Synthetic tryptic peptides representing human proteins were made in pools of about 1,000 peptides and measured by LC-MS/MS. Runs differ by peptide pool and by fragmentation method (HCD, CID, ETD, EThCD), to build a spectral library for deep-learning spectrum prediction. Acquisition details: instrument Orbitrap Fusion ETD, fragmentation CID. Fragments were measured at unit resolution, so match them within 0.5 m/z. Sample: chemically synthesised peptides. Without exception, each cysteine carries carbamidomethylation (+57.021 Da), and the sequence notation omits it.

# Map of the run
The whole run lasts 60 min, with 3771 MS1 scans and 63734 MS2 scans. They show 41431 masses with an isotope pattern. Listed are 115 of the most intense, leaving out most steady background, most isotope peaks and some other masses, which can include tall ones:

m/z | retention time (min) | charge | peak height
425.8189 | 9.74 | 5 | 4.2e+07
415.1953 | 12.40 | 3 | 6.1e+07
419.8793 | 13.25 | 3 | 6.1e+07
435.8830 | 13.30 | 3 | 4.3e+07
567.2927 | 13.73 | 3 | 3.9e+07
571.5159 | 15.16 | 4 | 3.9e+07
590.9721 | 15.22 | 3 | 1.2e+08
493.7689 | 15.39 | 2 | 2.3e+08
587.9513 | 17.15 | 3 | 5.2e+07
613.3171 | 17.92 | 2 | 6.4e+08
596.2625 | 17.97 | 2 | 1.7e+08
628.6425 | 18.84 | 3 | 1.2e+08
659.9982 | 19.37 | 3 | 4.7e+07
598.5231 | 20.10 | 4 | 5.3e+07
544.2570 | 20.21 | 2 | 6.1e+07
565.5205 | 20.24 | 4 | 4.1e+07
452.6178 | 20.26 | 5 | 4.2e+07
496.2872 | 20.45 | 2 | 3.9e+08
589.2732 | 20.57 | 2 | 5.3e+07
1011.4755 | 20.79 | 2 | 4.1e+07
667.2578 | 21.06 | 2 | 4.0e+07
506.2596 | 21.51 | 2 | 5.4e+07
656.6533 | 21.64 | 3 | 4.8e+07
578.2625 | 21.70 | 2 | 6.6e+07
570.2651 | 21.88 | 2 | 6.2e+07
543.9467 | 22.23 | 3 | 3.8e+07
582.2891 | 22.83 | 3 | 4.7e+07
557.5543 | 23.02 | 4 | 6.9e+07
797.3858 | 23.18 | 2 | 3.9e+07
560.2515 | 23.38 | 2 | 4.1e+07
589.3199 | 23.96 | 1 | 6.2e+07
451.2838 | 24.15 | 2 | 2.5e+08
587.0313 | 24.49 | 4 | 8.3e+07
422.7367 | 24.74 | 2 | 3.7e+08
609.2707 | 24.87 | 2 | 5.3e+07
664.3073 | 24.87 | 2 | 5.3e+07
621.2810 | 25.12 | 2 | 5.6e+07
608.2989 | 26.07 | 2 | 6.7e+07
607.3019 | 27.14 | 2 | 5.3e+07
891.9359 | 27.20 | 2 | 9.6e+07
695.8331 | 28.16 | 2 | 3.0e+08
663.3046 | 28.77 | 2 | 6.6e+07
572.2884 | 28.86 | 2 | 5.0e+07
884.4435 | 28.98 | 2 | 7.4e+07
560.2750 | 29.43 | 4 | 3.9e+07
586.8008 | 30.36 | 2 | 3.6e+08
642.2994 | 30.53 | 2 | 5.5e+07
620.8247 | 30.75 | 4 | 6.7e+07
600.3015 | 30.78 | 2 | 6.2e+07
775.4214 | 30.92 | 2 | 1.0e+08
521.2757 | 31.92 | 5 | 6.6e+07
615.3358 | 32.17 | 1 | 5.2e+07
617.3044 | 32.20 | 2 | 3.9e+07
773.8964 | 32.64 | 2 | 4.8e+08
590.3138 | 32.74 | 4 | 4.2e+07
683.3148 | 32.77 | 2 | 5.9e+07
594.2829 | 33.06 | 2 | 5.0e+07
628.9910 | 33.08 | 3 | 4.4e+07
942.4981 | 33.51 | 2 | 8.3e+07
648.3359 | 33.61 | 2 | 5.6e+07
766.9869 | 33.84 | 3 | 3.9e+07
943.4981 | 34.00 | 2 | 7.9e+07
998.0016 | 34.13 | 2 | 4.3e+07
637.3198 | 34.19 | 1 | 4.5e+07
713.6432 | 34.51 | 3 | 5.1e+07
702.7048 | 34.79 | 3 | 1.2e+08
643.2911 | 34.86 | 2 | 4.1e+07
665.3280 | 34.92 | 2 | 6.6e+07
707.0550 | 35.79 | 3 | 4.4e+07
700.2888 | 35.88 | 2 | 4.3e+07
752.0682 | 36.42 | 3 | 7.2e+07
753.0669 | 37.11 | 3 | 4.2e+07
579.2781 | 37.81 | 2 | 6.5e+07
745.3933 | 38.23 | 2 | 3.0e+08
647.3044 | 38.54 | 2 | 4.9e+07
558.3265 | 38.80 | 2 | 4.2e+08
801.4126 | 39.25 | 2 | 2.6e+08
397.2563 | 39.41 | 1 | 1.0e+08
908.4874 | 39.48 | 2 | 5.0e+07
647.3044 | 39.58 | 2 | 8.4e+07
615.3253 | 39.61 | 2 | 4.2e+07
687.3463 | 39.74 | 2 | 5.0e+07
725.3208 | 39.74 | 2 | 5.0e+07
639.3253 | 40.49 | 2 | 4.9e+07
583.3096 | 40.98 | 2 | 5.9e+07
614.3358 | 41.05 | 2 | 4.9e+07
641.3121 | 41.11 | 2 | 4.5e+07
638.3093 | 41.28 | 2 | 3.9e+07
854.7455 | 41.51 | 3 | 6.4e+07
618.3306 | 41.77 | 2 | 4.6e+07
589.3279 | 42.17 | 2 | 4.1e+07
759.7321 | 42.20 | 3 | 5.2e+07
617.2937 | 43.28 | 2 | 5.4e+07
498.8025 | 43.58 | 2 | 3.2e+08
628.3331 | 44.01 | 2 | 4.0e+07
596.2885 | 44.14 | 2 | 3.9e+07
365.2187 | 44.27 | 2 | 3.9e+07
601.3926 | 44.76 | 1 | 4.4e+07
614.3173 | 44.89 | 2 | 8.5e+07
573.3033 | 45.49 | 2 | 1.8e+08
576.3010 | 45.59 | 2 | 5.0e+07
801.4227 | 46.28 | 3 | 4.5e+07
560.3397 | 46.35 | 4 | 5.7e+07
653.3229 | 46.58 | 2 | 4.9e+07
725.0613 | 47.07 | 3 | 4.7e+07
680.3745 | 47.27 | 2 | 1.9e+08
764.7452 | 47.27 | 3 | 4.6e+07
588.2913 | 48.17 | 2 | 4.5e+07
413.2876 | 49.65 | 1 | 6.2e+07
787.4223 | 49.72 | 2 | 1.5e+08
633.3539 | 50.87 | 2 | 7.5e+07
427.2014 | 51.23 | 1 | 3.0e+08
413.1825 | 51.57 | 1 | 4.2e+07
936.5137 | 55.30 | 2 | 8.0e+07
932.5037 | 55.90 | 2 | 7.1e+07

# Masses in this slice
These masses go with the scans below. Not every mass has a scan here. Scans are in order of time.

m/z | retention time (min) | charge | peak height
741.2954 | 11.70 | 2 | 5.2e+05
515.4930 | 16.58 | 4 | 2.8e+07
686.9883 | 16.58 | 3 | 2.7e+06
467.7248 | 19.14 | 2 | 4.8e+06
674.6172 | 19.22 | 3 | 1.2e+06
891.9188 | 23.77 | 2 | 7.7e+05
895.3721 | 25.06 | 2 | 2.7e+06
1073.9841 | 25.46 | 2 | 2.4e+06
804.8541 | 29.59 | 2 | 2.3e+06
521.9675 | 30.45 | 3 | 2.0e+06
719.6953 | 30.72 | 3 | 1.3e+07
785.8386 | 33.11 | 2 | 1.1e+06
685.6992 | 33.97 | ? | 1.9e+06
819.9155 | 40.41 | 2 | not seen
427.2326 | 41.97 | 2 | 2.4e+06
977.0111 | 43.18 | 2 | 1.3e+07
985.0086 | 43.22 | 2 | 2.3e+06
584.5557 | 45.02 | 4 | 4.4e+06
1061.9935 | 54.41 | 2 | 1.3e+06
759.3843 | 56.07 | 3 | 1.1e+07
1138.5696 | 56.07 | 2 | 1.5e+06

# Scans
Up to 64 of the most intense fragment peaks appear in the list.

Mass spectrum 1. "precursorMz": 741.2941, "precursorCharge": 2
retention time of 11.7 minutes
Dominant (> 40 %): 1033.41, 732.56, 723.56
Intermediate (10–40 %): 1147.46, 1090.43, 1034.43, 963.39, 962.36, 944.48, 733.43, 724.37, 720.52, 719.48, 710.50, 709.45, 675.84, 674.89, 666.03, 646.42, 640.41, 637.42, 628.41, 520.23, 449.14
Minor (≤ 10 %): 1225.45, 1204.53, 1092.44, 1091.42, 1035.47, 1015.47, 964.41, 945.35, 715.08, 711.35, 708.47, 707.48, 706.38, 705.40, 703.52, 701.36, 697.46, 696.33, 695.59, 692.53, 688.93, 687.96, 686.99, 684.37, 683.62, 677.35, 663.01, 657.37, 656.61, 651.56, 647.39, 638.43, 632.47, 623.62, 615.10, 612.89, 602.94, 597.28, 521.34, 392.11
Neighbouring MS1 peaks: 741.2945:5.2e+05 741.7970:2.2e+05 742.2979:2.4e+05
Call: DSSTM[Oxidation]SHTVAGGGSGD
Reliability: 0.99
Alternatives: none close
Peak annotations: y_5 392.11, y_6 449.14, y_7 520.23, y_7 isotope 521.34, y_14++ 640.41, b_14++ 646.42, b_15++ or y_15-H2O++ 674.89, prec-H2O++ 732.56, y_11 944.48, y_11 isotope 945.35, b_9 962.36, b_9 isotope 963.39, b_10-H2O 1015.47, b_10 1033.41, b_10 isotope 1034.43, b_11 1090.43, y_12 1091.42, y_12 isotope 1092.44, b_12 1147.46, b_13 1204.53

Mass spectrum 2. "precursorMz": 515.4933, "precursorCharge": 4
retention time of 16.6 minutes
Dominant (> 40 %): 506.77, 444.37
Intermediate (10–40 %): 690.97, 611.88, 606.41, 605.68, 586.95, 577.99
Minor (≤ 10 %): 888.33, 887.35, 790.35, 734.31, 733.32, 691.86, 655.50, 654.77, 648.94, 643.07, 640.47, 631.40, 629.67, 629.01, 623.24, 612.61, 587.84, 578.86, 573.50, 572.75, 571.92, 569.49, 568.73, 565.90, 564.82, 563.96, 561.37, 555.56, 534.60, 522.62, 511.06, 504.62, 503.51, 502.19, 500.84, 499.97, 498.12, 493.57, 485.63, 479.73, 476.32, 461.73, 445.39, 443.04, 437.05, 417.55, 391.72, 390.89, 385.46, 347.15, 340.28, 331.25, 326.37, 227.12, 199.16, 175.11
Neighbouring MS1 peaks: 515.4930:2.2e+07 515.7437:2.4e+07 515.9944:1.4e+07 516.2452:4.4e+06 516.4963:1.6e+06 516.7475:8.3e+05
Call: PETLTHTASPHPGGAEEGDR
Reliability: 0.99
Alternatives: none close
Peak annotations: a_2 199.16, b_2 227.12, y_3 347.15, y_9++ 444.37, y_4 476.32, y_15+++ 506.77, y_17+++ or b_11-H2O++ 577.99, b_11++ 586.95, y_18+++ 611.88, y_13++ 640.47, y_14++ 690.97, y_7 733.32, y_7 isotope 734.31, y_8 790.35, y_9 887.35, y_9 isotope 888.33

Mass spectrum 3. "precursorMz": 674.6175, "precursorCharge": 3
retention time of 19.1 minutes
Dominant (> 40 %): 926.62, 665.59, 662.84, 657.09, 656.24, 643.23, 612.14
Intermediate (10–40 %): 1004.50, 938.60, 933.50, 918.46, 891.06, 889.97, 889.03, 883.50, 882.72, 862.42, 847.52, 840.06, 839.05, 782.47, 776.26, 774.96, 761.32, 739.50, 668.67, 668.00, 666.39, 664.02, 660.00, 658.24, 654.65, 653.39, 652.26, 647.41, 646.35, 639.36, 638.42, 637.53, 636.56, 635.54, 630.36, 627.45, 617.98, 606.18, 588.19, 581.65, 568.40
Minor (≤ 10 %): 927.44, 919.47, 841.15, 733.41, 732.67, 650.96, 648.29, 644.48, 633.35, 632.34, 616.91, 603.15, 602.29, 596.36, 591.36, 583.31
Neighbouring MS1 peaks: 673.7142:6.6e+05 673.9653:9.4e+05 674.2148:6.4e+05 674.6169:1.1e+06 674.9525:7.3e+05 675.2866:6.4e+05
Call: GLSSEASVESNEDSDHACK
Reliability: 0.99
Alternatives: none close
Peak annotations: y_5 630.36, b_7 632.34, y_11++ 646.35, b_13++ 653.39, y_13++ 739.50, y_14++ 774.96, y_17++ 926.62, b_18++ 938.60

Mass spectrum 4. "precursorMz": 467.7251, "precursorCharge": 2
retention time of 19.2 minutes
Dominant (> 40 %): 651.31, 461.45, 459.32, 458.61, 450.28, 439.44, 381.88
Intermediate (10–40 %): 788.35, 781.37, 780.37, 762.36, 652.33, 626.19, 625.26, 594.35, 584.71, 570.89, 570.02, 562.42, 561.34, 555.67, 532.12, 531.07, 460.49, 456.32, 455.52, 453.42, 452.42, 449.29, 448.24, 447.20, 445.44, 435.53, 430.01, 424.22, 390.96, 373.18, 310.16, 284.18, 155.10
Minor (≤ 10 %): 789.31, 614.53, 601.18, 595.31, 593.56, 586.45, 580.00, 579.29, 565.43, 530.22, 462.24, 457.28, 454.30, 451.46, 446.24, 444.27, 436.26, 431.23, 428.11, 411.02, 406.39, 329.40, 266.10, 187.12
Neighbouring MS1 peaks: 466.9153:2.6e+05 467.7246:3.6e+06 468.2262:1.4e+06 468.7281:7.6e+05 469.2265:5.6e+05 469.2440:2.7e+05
Call: GPEGFHYK
Reliability: 0.99
Alternatives: none close
Peak annotations: b_2 155.10, b_3-H2O 266.10, b_3 284.18, y_2 310.16, y_7++ 439.44, y_3 447.20, prec-H2O++ 458.61, y_4 594.35, y_4 isotope 595.31, b_6 625.26, b_6 isotope 626.19, y_5 651.31, y_5 isotope 652.33, y_6-H2O 762.36, y_6 780.37, y_6 isotope 781.37, b_7 788.35, b_7 isotope 789.31

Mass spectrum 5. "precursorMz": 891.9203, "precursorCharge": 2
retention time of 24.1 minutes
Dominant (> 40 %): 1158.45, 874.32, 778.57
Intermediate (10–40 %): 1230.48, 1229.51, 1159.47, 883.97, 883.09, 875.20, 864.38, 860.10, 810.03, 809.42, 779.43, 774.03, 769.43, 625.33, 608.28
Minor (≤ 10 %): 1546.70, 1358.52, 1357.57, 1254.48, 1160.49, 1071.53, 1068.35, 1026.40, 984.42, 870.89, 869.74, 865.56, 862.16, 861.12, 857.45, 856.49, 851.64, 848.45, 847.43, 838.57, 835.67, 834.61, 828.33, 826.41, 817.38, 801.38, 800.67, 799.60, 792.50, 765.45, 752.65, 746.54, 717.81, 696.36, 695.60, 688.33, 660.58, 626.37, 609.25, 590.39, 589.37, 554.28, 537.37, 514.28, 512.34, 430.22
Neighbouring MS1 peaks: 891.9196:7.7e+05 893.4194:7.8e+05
Call: LNPTGAAPAGCAAHSAVAM[Oxidation]
Reliability: 0.85
Alternatives: none close
Peak annotations: b_6-NH3 537.37, b_6 554.28, b_7-NH3 608.28, b_7-NH3 isotope 609.25, b_7 625.33, b_7 isotope 626.37, y_17-H2O++ 769.43, b_17++ 774.03, y_17++ 778.57, b_18++ 809.42, y_18++ 835.67, prec-H2O++ 883.09, y_12 1158.45, y_12 isotope 1159.47, y_13 1229.51, y_13 isotope 1230.48, y_15 1357.57, b_17 1546.70

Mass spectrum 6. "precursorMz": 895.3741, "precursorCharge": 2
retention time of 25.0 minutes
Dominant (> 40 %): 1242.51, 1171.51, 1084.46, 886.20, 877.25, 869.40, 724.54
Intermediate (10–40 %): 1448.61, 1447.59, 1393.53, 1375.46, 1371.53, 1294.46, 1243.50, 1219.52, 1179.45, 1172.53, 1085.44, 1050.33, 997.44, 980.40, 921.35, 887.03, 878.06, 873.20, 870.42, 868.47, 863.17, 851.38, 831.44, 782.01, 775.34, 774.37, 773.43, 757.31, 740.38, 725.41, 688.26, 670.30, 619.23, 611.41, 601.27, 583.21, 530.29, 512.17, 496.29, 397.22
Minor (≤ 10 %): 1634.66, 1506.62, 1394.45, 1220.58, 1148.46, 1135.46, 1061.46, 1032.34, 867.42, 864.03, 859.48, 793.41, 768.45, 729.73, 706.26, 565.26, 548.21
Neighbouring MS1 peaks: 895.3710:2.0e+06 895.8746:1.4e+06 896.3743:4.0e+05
Call: EDSSEASSQEEDVLQH
Reliability: 0.99
Alternatives: none close
Peak annotations: y_3 397.22, y_4 496.29, b_5-H2O 530.29, b_5 548.21, b_6-H2O 601.27, y_5 611.41, b_6 619.23, b_7-H2O 688.26, b_7 706.26, y_13++ 729.73, y_6 740.38, y_14++ 773.43, b_8-H2O 775.34, b_8 793.41, y_7-H2O 851.38, y_7 869.40, y_7 isotope 870.42, prec-H2O++ 886.20, b_9 921.35, y_8-NH3 980.40, y_8 997.44, b_10-H2O 1032.34, b_10 1050.33, y_9 1084.46, y_9 isotope 1085.44, y_10 1171.51, y_10 isotope 1172.53, b_11 1179.45, y_11 1242.51, y_11 isotope 1243.50, b_12 1294.46, y_12 1371.53, b_13-H2O 1375.46, b_13 1393.53, b_13 isotope 1394.45, b_14 1506.62, b_15 1634.66

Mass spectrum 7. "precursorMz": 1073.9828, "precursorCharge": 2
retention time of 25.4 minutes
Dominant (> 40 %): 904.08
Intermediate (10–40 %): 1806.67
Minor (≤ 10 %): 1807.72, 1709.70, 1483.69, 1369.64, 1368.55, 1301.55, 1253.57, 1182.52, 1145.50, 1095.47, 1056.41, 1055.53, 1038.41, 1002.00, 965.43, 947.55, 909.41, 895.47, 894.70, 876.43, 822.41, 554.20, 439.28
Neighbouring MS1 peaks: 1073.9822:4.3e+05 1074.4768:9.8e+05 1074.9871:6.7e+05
Call: GPVPPEDDASGSESFQSNAQK
Reliability: 0.90
Alternatives: none close
Peak annotations: y_7 822.41, y_8 909.41, b_10 965.43, y_9 1038.41

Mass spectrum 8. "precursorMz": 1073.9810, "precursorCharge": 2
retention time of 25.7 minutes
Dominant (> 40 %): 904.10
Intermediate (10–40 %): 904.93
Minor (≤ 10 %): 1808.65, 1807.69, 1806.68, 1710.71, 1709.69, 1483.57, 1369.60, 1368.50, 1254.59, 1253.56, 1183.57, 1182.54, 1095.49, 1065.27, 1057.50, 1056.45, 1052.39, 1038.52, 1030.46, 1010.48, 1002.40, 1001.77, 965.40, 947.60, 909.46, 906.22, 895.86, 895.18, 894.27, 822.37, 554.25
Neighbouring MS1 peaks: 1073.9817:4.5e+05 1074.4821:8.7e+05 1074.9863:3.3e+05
The same precursor as scan 7 and at about the same time. The peaks in common include that scan's b_10, y_7, y_8 and y_9.
Call: GPVPPEDDASGSESFQSNAQK
Reliability: 0.90
Alternatives: none close
Peak annotations: y_7 822.37, y_8 909.46, b_10 965.40, y_9 1038.52

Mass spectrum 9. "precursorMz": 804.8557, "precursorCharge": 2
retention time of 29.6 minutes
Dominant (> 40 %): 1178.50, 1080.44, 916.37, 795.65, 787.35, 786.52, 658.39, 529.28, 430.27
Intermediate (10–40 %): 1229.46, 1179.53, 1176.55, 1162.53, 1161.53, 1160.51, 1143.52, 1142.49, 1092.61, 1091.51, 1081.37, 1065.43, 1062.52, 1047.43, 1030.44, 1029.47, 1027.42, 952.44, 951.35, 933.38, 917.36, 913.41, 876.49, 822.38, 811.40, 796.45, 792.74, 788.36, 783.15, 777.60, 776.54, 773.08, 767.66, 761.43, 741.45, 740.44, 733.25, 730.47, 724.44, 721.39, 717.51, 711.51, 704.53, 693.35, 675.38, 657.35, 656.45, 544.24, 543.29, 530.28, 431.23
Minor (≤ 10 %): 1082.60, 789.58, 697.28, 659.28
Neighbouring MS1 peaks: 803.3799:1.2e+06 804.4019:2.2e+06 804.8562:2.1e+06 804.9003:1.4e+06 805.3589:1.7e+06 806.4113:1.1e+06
Call: SSEEFLEEEPEQR
Reliability: 0.99
Alternatives: none close
Peak annotations: y_4 529.28, y_4 isotope 530.28, y_5 658.39, y_5 isotope 659.28, b_6-H2O 675.38, b_6 693.35, y_12++ 761.43, y_6 787.35, y_6 isotope 788.36, prec-H2O++ 795.65, b_7 822.38, y_7 916.37, y_7 isotope 917.36, b_8-H2O 933.38, b_8 951.35, b_8 isotope 952.44, y_8 1029.47, y_8 isotope 1030.44, b_9-H2O 1062.52, b_9 1080.44, b_9 isotope 1081.37, y_9 1176.55

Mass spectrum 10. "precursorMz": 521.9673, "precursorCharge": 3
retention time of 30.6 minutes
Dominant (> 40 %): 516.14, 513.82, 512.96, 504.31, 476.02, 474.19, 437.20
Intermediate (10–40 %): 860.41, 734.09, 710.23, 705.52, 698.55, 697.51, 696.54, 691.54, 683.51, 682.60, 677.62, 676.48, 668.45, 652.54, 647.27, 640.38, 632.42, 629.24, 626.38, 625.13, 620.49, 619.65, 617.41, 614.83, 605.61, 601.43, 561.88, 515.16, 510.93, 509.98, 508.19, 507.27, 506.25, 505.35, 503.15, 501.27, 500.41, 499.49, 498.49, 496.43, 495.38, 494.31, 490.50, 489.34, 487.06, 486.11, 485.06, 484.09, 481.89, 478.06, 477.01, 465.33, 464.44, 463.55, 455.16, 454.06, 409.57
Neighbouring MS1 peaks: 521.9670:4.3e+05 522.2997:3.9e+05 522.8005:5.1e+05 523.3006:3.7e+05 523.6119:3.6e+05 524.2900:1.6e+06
Call: no peptide assigned

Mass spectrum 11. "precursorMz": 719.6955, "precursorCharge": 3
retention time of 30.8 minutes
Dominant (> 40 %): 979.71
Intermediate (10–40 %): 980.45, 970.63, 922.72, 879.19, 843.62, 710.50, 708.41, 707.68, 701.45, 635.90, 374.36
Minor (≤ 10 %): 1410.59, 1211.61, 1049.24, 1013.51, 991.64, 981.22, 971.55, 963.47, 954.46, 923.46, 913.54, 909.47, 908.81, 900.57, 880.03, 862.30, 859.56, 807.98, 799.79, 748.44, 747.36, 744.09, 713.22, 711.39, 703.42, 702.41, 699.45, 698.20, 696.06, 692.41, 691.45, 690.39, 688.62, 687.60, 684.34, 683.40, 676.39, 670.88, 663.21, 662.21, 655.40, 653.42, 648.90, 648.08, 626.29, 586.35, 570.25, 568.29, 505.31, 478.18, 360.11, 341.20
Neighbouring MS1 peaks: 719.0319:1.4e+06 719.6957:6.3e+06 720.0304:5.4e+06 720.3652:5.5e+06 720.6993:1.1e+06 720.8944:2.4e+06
Call: AQNSAAQAAIQGALN[Deamidated]GPDHPPK
Reliability: 0.95
Alternatives: none close
Peak annotations: y_3 341.20, y_7++ 374.36, y_4 478.18, y_18+++ 586.35, y_6 690.39, y_14++ 708.41, y_15++ 744.09, y_7 747.36, y_7 isotope 748.44, y_16++ 807.98, y_17++ 843.62, y_8 862.30, y_18++ 879.19, y_19++ 922.72, y_20-H2O++ 970.63, y_20++ 979.71, b_15 1410.59

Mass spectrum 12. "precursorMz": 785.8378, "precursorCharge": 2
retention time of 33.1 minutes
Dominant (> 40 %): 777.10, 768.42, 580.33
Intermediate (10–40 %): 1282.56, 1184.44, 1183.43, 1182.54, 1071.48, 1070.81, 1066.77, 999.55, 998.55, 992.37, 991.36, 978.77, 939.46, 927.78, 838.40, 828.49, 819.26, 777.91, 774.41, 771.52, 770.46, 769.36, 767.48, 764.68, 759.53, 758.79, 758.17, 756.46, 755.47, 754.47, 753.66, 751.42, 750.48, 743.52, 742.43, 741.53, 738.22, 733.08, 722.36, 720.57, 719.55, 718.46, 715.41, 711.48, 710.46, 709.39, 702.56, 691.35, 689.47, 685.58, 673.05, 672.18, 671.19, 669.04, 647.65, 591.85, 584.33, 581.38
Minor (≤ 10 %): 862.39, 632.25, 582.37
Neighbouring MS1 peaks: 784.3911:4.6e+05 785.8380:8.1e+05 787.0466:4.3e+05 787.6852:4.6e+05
Call: CQVDETEEPDVHL
Reliability: 0.99
Alternatives: none close
Peak annotations: y_5 580.33, y_5 isotope 581.38, b_5 632.25, y_6 709.39, prec-H2O++ 777.10, y_7 838.40, b_7 862.39, y_8 939.46, b_8 991.36, b_8 isotope 992.37, b_9-NH3 1071.48, y_10 1183.43, y_10 isotope 1184.44, y_11 1282.56

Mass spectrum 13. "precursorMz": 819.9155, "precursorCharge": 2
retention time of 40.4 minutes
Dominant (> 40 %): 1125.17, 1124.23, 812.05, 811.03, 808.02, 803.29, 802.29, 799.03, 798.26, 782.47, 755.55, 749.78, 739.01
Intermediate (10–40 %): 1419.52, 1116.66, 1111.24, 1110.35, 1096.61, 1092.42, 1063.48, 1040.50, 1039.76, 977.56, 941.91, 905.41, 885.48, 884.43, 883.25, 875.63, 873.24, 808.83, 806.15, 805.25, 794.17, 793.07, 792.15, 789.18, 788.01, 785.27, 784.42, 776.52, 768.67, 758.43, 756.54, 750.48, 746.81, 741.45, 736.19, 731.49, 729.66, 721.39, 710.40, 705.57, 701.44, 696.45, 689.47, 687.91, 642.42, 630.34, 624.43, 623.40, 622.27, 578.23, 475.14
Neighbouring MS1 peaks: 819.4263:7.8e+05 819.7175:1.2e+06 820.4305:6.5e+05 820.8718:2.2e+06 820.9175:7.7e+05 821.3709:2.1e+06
Call: SAAIGNQLYVFGGGER
Reliability: 0.99
Alternatives: none close
Peak annotations: y_5 475.14, y_6 622.27, b_7-H2O 624.43, b_7 642.42, y_13++ 705.57, y_7 721.39, b_8 755.55, b_8 isotope 756.54, y_15++ 776.52, prec-H2O++ 811.03, y_8 884.43

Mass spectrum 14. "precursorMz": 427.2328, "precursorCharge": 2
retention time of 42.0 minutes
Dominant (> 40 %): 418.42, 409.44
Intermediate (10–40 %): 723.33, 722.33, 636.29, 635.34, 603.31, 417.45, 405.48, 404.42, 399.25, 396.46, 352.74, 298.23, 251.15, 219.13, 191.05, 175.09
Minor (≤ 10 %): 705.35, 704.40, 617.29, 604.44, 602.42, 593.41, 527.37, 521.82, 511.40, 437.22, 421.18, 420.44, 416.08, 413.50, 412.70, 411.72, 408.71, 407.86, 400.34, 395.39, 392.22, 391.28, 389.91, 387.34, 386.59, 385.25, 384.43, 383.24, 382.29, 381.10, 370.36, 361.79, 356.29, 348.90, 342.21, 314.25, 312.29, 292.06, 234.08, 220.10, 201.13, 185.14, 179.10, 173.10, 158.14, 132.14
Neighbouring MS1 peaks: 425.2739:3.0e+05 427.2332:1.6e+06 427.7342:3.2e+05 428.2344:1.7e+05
Call: LHWPTSL
Reliability: 0.99
Alternatives: none close
Peak annotations: y_1 132.14, y_2-H2O 201.13, y_2 219.13, b_2 251.15, y_4-H2O 399.25, prec-H2O++ 418.42, b_3 437.22, y_5 603.31, y_5 isotope 604.44, b_5-H2O 617.29, b_5 635.34, b_5 isotope 636.29, b_6-H2O 704.40, b_6-H2O isotope 705.35, b_6 722.33, b_6 isotope 723.33

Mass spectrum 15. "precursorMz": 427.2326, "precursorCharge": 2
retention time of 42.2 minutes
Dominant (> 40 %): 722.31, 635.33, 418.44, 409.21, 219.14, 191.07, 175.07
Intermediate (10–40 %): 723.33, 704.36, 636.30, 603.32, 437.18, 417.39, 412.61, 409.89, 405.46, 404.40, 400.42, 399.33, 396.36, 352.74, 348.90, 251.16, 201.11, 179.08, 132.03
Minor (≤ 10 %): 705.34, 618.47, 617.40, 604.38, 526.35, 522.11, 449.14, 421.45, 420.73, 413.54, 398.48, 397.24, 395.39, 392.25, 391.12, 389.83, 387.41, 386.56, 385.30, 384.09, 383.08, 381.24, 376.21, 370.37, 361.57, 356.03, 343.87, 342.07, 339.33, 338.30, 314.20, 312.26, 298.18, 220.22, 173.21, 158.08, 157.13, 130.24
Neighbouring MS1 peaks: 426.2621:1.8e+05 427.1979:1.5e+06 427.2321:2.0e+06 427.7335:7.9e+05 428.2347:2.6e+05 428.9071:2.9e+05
Same precursor as scan 14 and at about the same time. Shared peaks include that scan's b_2, b_3, b_5, b_6, y_1, y_2 and y_5.
Call: LHWPTSL
Reliability: 0.99
Alternatives: none close
Peak annotations: y_1 132.03, y_2-H2O 201.11, y_2 219.14, b_2 251.16, a_3 409.21, prec-H2O++ 418.44, b_3 437.18, y_5 603.32, y_5 isotope 604.38, b_5-H2O 617.40, b_5-H2O isotope 618.47, b_5 635.33, b_5 isotope 636.30, b_6-H2O 704.36, b_6-H2O isotope 705.34, b_6 722.31, b_6 isotope 723.33

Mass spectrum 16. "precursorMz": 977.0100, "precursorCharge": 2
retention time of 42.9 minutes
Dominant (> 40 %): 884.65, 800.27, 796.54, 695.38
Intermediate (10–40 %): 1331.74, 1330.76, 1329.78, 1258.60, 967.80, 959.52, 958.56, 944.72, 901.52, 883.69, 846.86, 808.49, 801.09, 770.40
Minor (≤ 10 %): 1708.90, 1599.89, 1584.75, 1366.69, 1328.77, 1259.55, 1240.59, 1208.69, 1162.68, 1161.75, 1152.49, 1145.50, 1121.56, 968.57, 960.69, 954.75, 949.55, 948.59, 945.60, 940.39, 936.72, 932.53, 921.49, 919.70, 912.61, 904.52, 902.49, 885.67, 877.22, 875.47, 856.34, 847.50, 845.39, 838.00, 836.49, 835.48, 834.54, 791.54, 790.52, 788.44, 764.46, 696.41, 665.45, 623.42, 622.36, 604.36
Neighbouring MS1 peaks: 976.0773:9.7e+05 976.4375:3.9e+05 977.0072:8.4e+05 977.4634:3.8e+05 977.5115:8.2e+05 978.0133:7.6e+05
Call: METPGASASSLLLPAASRPP
Reliability: 0.99
Alternatives: none close
Peak annotations: y_7 695.38, y_7 isotope 696.41, y_8-H2O 790.52, y_8-NH3 791.54, y_17++ 796.54, y_8 808.49, y_18++ 846.86, b_10-H2O 901.52, b_10-H2O isotope 902.49, y_9-NH3 904.52, y_9 921.49, prec-H2O++ 967.80, y_11 1121.56, b_12 1145.50, y_12 1208.69, b_13-H2O 1240.59, b_13 1258.60, b_13 isotope 1259.55, y_14 1366.69, b_17 1584.75

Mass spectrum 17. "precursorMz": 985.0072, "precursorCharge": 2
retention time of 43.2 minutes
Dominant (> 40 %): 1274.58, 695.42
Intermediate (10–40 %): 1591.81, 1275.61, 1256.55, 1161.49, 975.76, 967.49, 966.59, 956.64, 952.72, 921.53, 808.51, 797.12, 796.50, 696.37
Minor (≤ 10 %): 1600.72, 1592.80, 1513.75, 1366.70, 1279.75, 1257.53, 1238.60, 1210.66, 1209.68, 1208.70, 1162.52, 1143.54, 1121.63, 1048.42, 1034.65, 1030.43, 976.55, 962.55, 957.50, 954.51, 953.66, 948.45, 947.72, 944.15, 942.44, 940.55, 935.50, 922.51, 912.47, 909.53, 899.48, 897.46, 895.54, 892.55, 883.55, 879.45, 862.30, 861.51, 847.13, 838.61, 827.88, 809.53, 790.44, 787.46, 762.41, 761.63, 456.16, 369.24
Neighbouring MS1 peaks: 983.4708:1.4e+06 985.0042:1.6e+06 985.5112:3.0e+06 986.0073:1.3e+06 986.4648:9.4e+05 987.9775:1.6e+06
Against scan 16, this peptide measures about 15.99 Da heavier. Shared peaks include that scan's y_7, y_8, y_9, y_11, y_12, y_14, y_17++ and y_18++. Moved by the same mass: that scan's b_12 to 1161.49, b_13 to 1274.58, b_17 to 1600.72.
Call: M[Oxidation]ETPGASASSLLLPAASRPP
Reliability: 0.99
Alternatives: none close
Peak annotations: y_3 369.24, y_4 456.16, y_7 695.42, y_7 isotope 696.37, y_8-H2O 790.44, y_17++ 796.50, y_8 808.51, y_8 isotope 809.53, y_18++ 847.13, y_9 921.53, y_9 isotope 922.51, prec-H2O++ 975.76, b_11-H2O 1030.43, y_10 1034.65, b_11 1048.42, y_11 1121.63, b_12-H2O 1143.54, b_12 1161.49, b_12 isotope 1162.52, y_12 1208.70, y_12 isotope 1209.68, b_13-H2O 1256.55, b_13-H2O isotope 1257.53, b_13 1274.58, b_13 isotope 1275.61, y_13 1279.75, y_14 1366.70, b_16 1513.75, y_17 1591.81, y_17 isotope 1592.80, b_17 1600.72

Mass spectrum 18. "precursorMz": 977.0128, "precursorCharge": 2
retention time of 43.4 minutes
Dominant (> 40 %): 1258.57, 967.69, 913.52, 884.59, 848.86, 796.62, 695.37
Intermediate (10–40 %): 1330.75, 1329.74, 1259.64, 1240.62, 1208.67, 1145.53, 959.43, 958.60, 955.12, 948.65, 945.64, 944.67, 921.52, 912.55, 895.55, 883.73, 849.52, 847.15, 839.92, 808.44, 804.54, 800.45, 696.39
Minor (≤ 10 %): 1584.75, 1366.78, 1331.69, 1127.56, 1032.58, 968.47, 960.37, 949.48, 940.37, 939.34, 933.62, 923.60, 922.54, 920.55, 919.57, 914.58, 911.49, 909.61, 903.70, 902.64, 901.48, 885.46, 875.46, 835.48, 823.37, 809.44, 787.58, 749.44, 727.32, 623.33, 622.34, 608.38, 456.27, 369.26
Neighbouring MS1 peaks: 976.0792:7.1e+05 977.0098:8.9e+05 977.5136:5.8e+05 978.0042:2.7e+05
Same precursor as scan 16. Recurring here: that scan's b_17, y_7, y_8, y_9, y_12, y_14, y_17++ and y_18++.
Call: METPGASASSLLLPAASRPP
Reliability: 0.99
Alternatives: none close
Peak annotations: y_3 369.26, y_4 456.27, y_7 695.37, y_7 isotope 696.39, b_8-H2O 727.32, y_17-H2O++ 787.58, y_17++ 796.62, y_8 808.44, y_8 isotope 809.44, y_18++ 847.15, y_19++ 911.49, y_9 921.52, y_9 isotope 922.54, prec-H2O++ 967.69, b_11 1032.58, b_12-H2O 1127.56, b_12 1145.53, y_12 1208.67, b_13-H2O 1240.62, b_13 1258.57, b_13 isotope 1259.64, y_14 1366.78, b_17 1584.75

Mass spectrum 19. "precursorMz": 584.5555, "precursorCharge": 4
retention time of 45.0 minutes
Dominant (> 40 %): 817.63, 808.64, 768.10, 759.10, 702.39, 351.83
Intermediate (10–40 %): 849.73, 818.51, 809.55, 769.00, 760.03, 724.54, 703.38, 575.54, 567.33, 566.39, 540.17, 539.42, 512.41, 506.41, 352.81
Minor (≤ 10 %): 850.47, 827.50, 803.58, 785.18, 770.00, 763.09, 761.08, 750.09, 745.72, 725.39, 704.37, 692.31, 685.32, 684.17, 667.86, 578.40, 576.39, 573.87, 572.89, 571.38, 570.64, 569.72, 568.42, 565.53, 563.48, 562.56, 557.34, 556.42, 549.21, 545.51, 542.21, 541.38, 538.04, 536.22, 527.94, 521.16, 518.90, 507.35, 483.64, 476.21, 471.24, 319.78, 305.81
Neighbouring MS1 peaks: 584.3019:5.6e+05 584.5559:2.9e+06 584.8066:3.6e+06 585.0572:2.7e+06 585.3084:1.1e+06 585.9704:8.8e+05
Call: VSHNTVSLMDHLLSVPETVEK
Reliability: 0.99
Alternatives: none close
Peak annotations: y_6++ 351.83, y_4 476.21, b_14+++ 512.41, b_5 539.42, y_6 702.39, y_6 isotope 703.38, b_13++ 724.54, b_14-H2O++ 759.10, b_14++ 768.10, b_15-H2O++ 808.64, b_15++ 817.63, y_15++ 849.73

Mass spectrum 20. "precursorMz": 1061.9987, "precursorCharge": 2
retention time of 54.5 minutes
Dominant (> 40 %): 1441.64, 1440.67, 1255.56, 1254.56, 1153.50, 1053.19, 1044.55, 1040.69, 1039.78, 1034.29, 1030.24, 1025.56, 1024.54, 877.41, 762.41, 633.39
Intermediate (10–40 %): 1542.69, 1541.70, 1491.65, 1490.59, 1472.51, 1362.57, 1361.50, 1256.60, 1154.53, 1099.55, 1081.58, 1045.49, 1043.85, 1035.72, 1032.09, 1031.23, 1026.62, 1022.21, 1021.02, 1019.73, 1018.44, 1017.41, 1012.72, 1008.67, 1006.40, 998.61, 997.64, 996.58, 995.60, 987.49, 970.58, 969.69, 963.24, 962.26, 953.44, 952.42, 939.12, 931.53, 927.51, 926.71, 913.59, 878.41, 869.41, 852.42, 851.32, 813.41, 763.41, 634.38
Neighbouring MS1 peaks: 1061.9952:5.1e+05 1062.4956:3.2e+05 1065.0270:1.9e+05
Call: VFGDYTWTEFDEPFLTR
Reliability: 0.90
Alternatives: none close
Peak annotations: y_5 633.39, y_5 isotope 634.38, y_6 762.41, y_6 isotope 763.41, b_7-H2O 851.32, b_7-H2O isotope 852.42, b_7 869.41, y_7 877.41, y_7 isotope 878.41, y_15++ 939.12, b_8-H2O 952.42, y_16++ 1012.72, y_8 1024.54, y_8 isotope 1025.56, prec-H2O++ 1053.19, b_9 1099.55, y_9 1153.50, y_9 isotope 1154.53, y_10 1254.56, y_10 isotope 1255.56, b_11 1361.50, b_11 isotope 1362.57, y_11 1440.67, y_11 isotope 1441.64, b_12-H2O 1472.51, b_12 1490.59, b_12 isotope 1491.65, y_12 1541.70, y_12 isotope 1542.69

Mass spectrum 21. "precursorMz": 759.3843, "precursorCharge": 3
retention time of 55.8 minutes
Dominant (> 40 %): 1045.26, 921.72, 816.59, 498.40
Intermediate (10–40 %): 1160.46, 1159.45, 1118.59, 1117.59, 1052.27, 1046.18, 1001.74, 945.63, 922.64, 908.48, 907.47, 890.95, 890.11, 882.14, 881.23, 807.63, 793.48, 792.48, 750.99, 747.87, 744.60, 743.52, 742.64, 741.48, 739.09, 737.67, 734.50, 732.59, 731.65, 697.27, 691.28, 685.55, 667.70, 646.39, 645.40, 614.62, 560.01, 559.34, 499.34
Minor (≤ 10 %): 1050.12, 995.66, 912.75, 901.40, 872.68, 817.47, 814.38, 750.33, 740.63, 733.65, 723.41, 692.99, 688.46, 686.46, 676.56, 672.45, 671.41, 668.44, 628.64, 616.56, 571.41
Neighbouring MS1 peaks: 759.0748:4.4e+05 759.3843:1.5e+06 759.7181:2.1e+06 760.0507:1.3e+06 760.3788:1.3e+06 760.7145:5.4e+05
Call: HEFVETASSGNPLDFFPILR
Reliability: 0.99
Alternatives: none close
Peak annotations: y_4 498.40, y_4 isotope 499.34, y_9++ 559.34, b_11-H2O++ 571.41, y_10++ 616.56, b_12++ 628.64, y_5 645.40, y_5 isotope 646.39, b_13++ 685.55, y_12++ 688.46, b_14++ 742.64, y_6 792.48, y_6 isotope 793.48, b_7 814.38, b_15++ 816.59, b_16++ 890.11, b_8 901.40, y_7 907.47, y_7 isotope 908.48, y_9 1117.59, y_9 isotope 1118.59, b_11 1159.45, b_11 isotope 1160.46

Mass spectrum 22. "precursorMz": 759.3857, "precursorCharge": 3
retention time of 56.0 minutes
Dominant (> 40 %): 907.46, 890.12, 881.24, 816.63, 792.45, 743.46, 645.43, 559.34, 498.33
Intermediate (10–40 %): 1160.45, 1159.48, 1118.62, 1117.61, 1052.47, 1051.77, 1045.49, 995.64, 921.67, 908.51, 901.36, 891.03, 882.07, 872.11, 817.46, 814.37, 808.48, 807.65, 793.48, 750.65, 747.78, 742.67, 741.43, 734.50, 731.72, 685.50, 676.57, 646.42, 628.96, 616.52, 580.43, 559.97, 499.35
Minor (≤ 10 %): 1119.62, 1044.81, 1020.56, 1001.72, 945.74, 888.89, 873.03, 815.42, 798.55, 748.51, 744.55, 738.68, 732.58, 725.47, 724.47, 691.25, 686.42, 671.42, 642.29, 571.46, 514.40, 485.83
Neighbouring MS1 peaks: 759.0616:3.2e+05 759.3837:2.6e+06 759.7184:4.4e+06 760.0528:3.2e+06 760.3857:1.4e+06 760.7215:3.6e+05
Same precursor as scan 21 and at about the same time. Recurring here: that scan's b_16++, y_4, y_5, y_6, y_7, y_9, y_9++ and y_10++.
Call: HEFVETASSGNPLDFFPILR
Reliability: 0.99
Alternatives: none close
Peak annotations: y_4 498.33, y_4 isotope 499.35, b_10-H2O++ 514.40, y_9++ 559.34, b_11++ 580.43, y_10++ 616.52, b_12++ 628.96, b_5 642.29, y_5 645.43, y_5 isotope 646.42, b_13++ 685.50, b_14++ 742.67, y_6 792.45, y_6 isotope 793.48, b_7 814.37, b_7 isotope 815.42, b_15++ 816.63, b_16++ 890.12, b_8 901.36, y_7 907.46, y_7 isotope 908.51, y_8 1020.56, b_10 1045.49, b_19++ 1051.77, y_9 1117.61, y_9 isotope 1118.62, b_11 1159.48, b_11 isotope 1160.45

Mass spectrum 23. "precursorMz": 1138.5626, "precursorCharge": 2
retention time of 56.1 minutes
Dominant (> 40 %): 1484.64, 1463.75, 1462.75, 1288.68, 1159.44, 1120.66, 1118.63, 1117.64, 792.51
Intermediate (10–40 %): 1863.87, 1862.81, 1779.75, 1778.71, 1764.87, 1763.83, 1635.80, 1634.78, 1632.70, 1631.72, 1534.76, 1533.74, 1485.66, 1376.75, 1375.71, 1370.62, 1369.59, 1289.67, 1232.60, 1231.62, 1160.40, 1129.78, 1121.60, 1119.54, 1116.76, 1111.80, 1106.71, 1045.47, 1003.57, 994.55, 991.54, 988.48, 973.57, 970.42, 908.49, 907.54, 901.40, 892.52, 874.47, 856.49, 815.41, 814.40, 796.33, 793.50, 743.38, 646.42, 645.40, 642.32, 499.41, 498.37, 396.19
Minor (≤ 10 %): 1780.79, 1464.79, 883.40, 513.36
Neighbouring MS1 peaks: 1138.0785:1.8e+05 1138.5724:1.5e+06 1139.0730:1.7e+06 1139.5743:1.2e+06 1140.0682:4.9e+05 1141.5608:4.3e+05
Same neutral mass as scan 21, in a different charge state and at about the same time. Recurring here: that scan's b_7, b_8, b_11, y_4, y_5, y_6, y_7 and y_9.
Call: HEFVETASSGNPLDFFPILR
Reliability: 0.90
Alternatives: none close
Peak annotations: b_3-H2O 396.19, y_4 498.37, y_4 isotope 499.41, b_4 513.36, b_5 642.32, y_5 645.40, y_5 isotope 646.42, b_6 743.38, y_6 792.51, y_6 isotope 793.50, b_7-H2O 796.33, b_7 814.40, b_7 isotope 815.41, b_8-H2O 883.40, b_8 901.40, y_7 907.54, y_7 isotope 908.49, b_9-H2O 970.42, b_9 988.48, y_8-NH3 1003.57, b_10 1045.47, y_9 1117.64, y_9 isotope 1118.63, prec-H2O++ 1129.78, b_11 1159.44, b_11 isotope 1160.40, y_10 1231.62, y_10 isotope 1232.60, y_11 1288.68, y_11 isotope 1289.67, b_13 1369.59, b_13 isotope 1370.62, y_12 1375.71, y_12 isotope 1376.75, y_13 1462.75, y_13 isotope 1463.75, b_14 1484.64, b_14 isotope 1485.66, y_14 1533.74, y_14 isotope 1534.76, b_15 1631.72, b_15 isotope 1632.70, y_15 1634.78, y_15 isotope 1635.80, y_16 1763.83, y_16 isotope 1764.87, b_16 1778.71, b_16 isotope 1779.75, y_17 1862.81, y_17 isotope 1863.87

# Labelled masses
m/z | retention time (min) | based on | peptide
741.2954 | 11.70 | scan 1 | DSSTM[Oxidation]SHTVAGGGSGD
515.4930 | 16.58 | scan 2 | PETLTHTASPHPGGAEEGDR
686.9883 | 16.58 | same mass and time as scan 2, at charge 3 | PETLTHTASPHPGGAEEGDR
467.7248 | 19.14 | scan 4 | GPEGFHYK
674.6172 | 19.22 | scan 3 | GLSSEASVESNEDSDHACK
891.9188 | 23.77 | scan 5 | LNPTGAAPAGCAAHSAVAM[Oxidation]
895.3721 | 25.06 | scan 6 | EDSSEASSQEEDVLQH
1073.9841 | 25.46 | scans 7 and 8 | GPVPPEDDASGSESFQSNAQK
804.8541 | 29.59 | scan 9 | SSEEFLEEEPEQR
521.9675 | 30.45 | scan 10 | unlabelled
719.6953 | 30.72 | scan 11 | AQNSAAQAAIQGALN[Deamidated]GPDHPPK
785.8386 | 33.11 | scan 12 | CQVDETEEPDVHL
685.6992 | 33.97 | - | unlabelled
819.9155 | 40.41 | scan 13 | SAAIGNQLYVFGGGER
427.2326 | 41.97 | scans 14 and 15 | LHWPTSL
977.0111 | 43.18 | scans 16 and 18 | METPGASASSLLLPAASRPP
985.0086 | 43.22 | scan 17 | M[Oxidation]ETPGASASSLLLPAASRPP
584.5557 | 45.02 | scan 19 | VSHNTVSLMDHLLSVPETVEK
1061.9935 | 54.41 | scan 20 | VFGDYTWTEFDEPFLTR
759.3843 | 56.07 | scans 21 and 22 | HEFVETASSGNPLDFFPILR
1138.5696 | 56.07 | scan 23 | HEFVETASSGNPLDFFPILR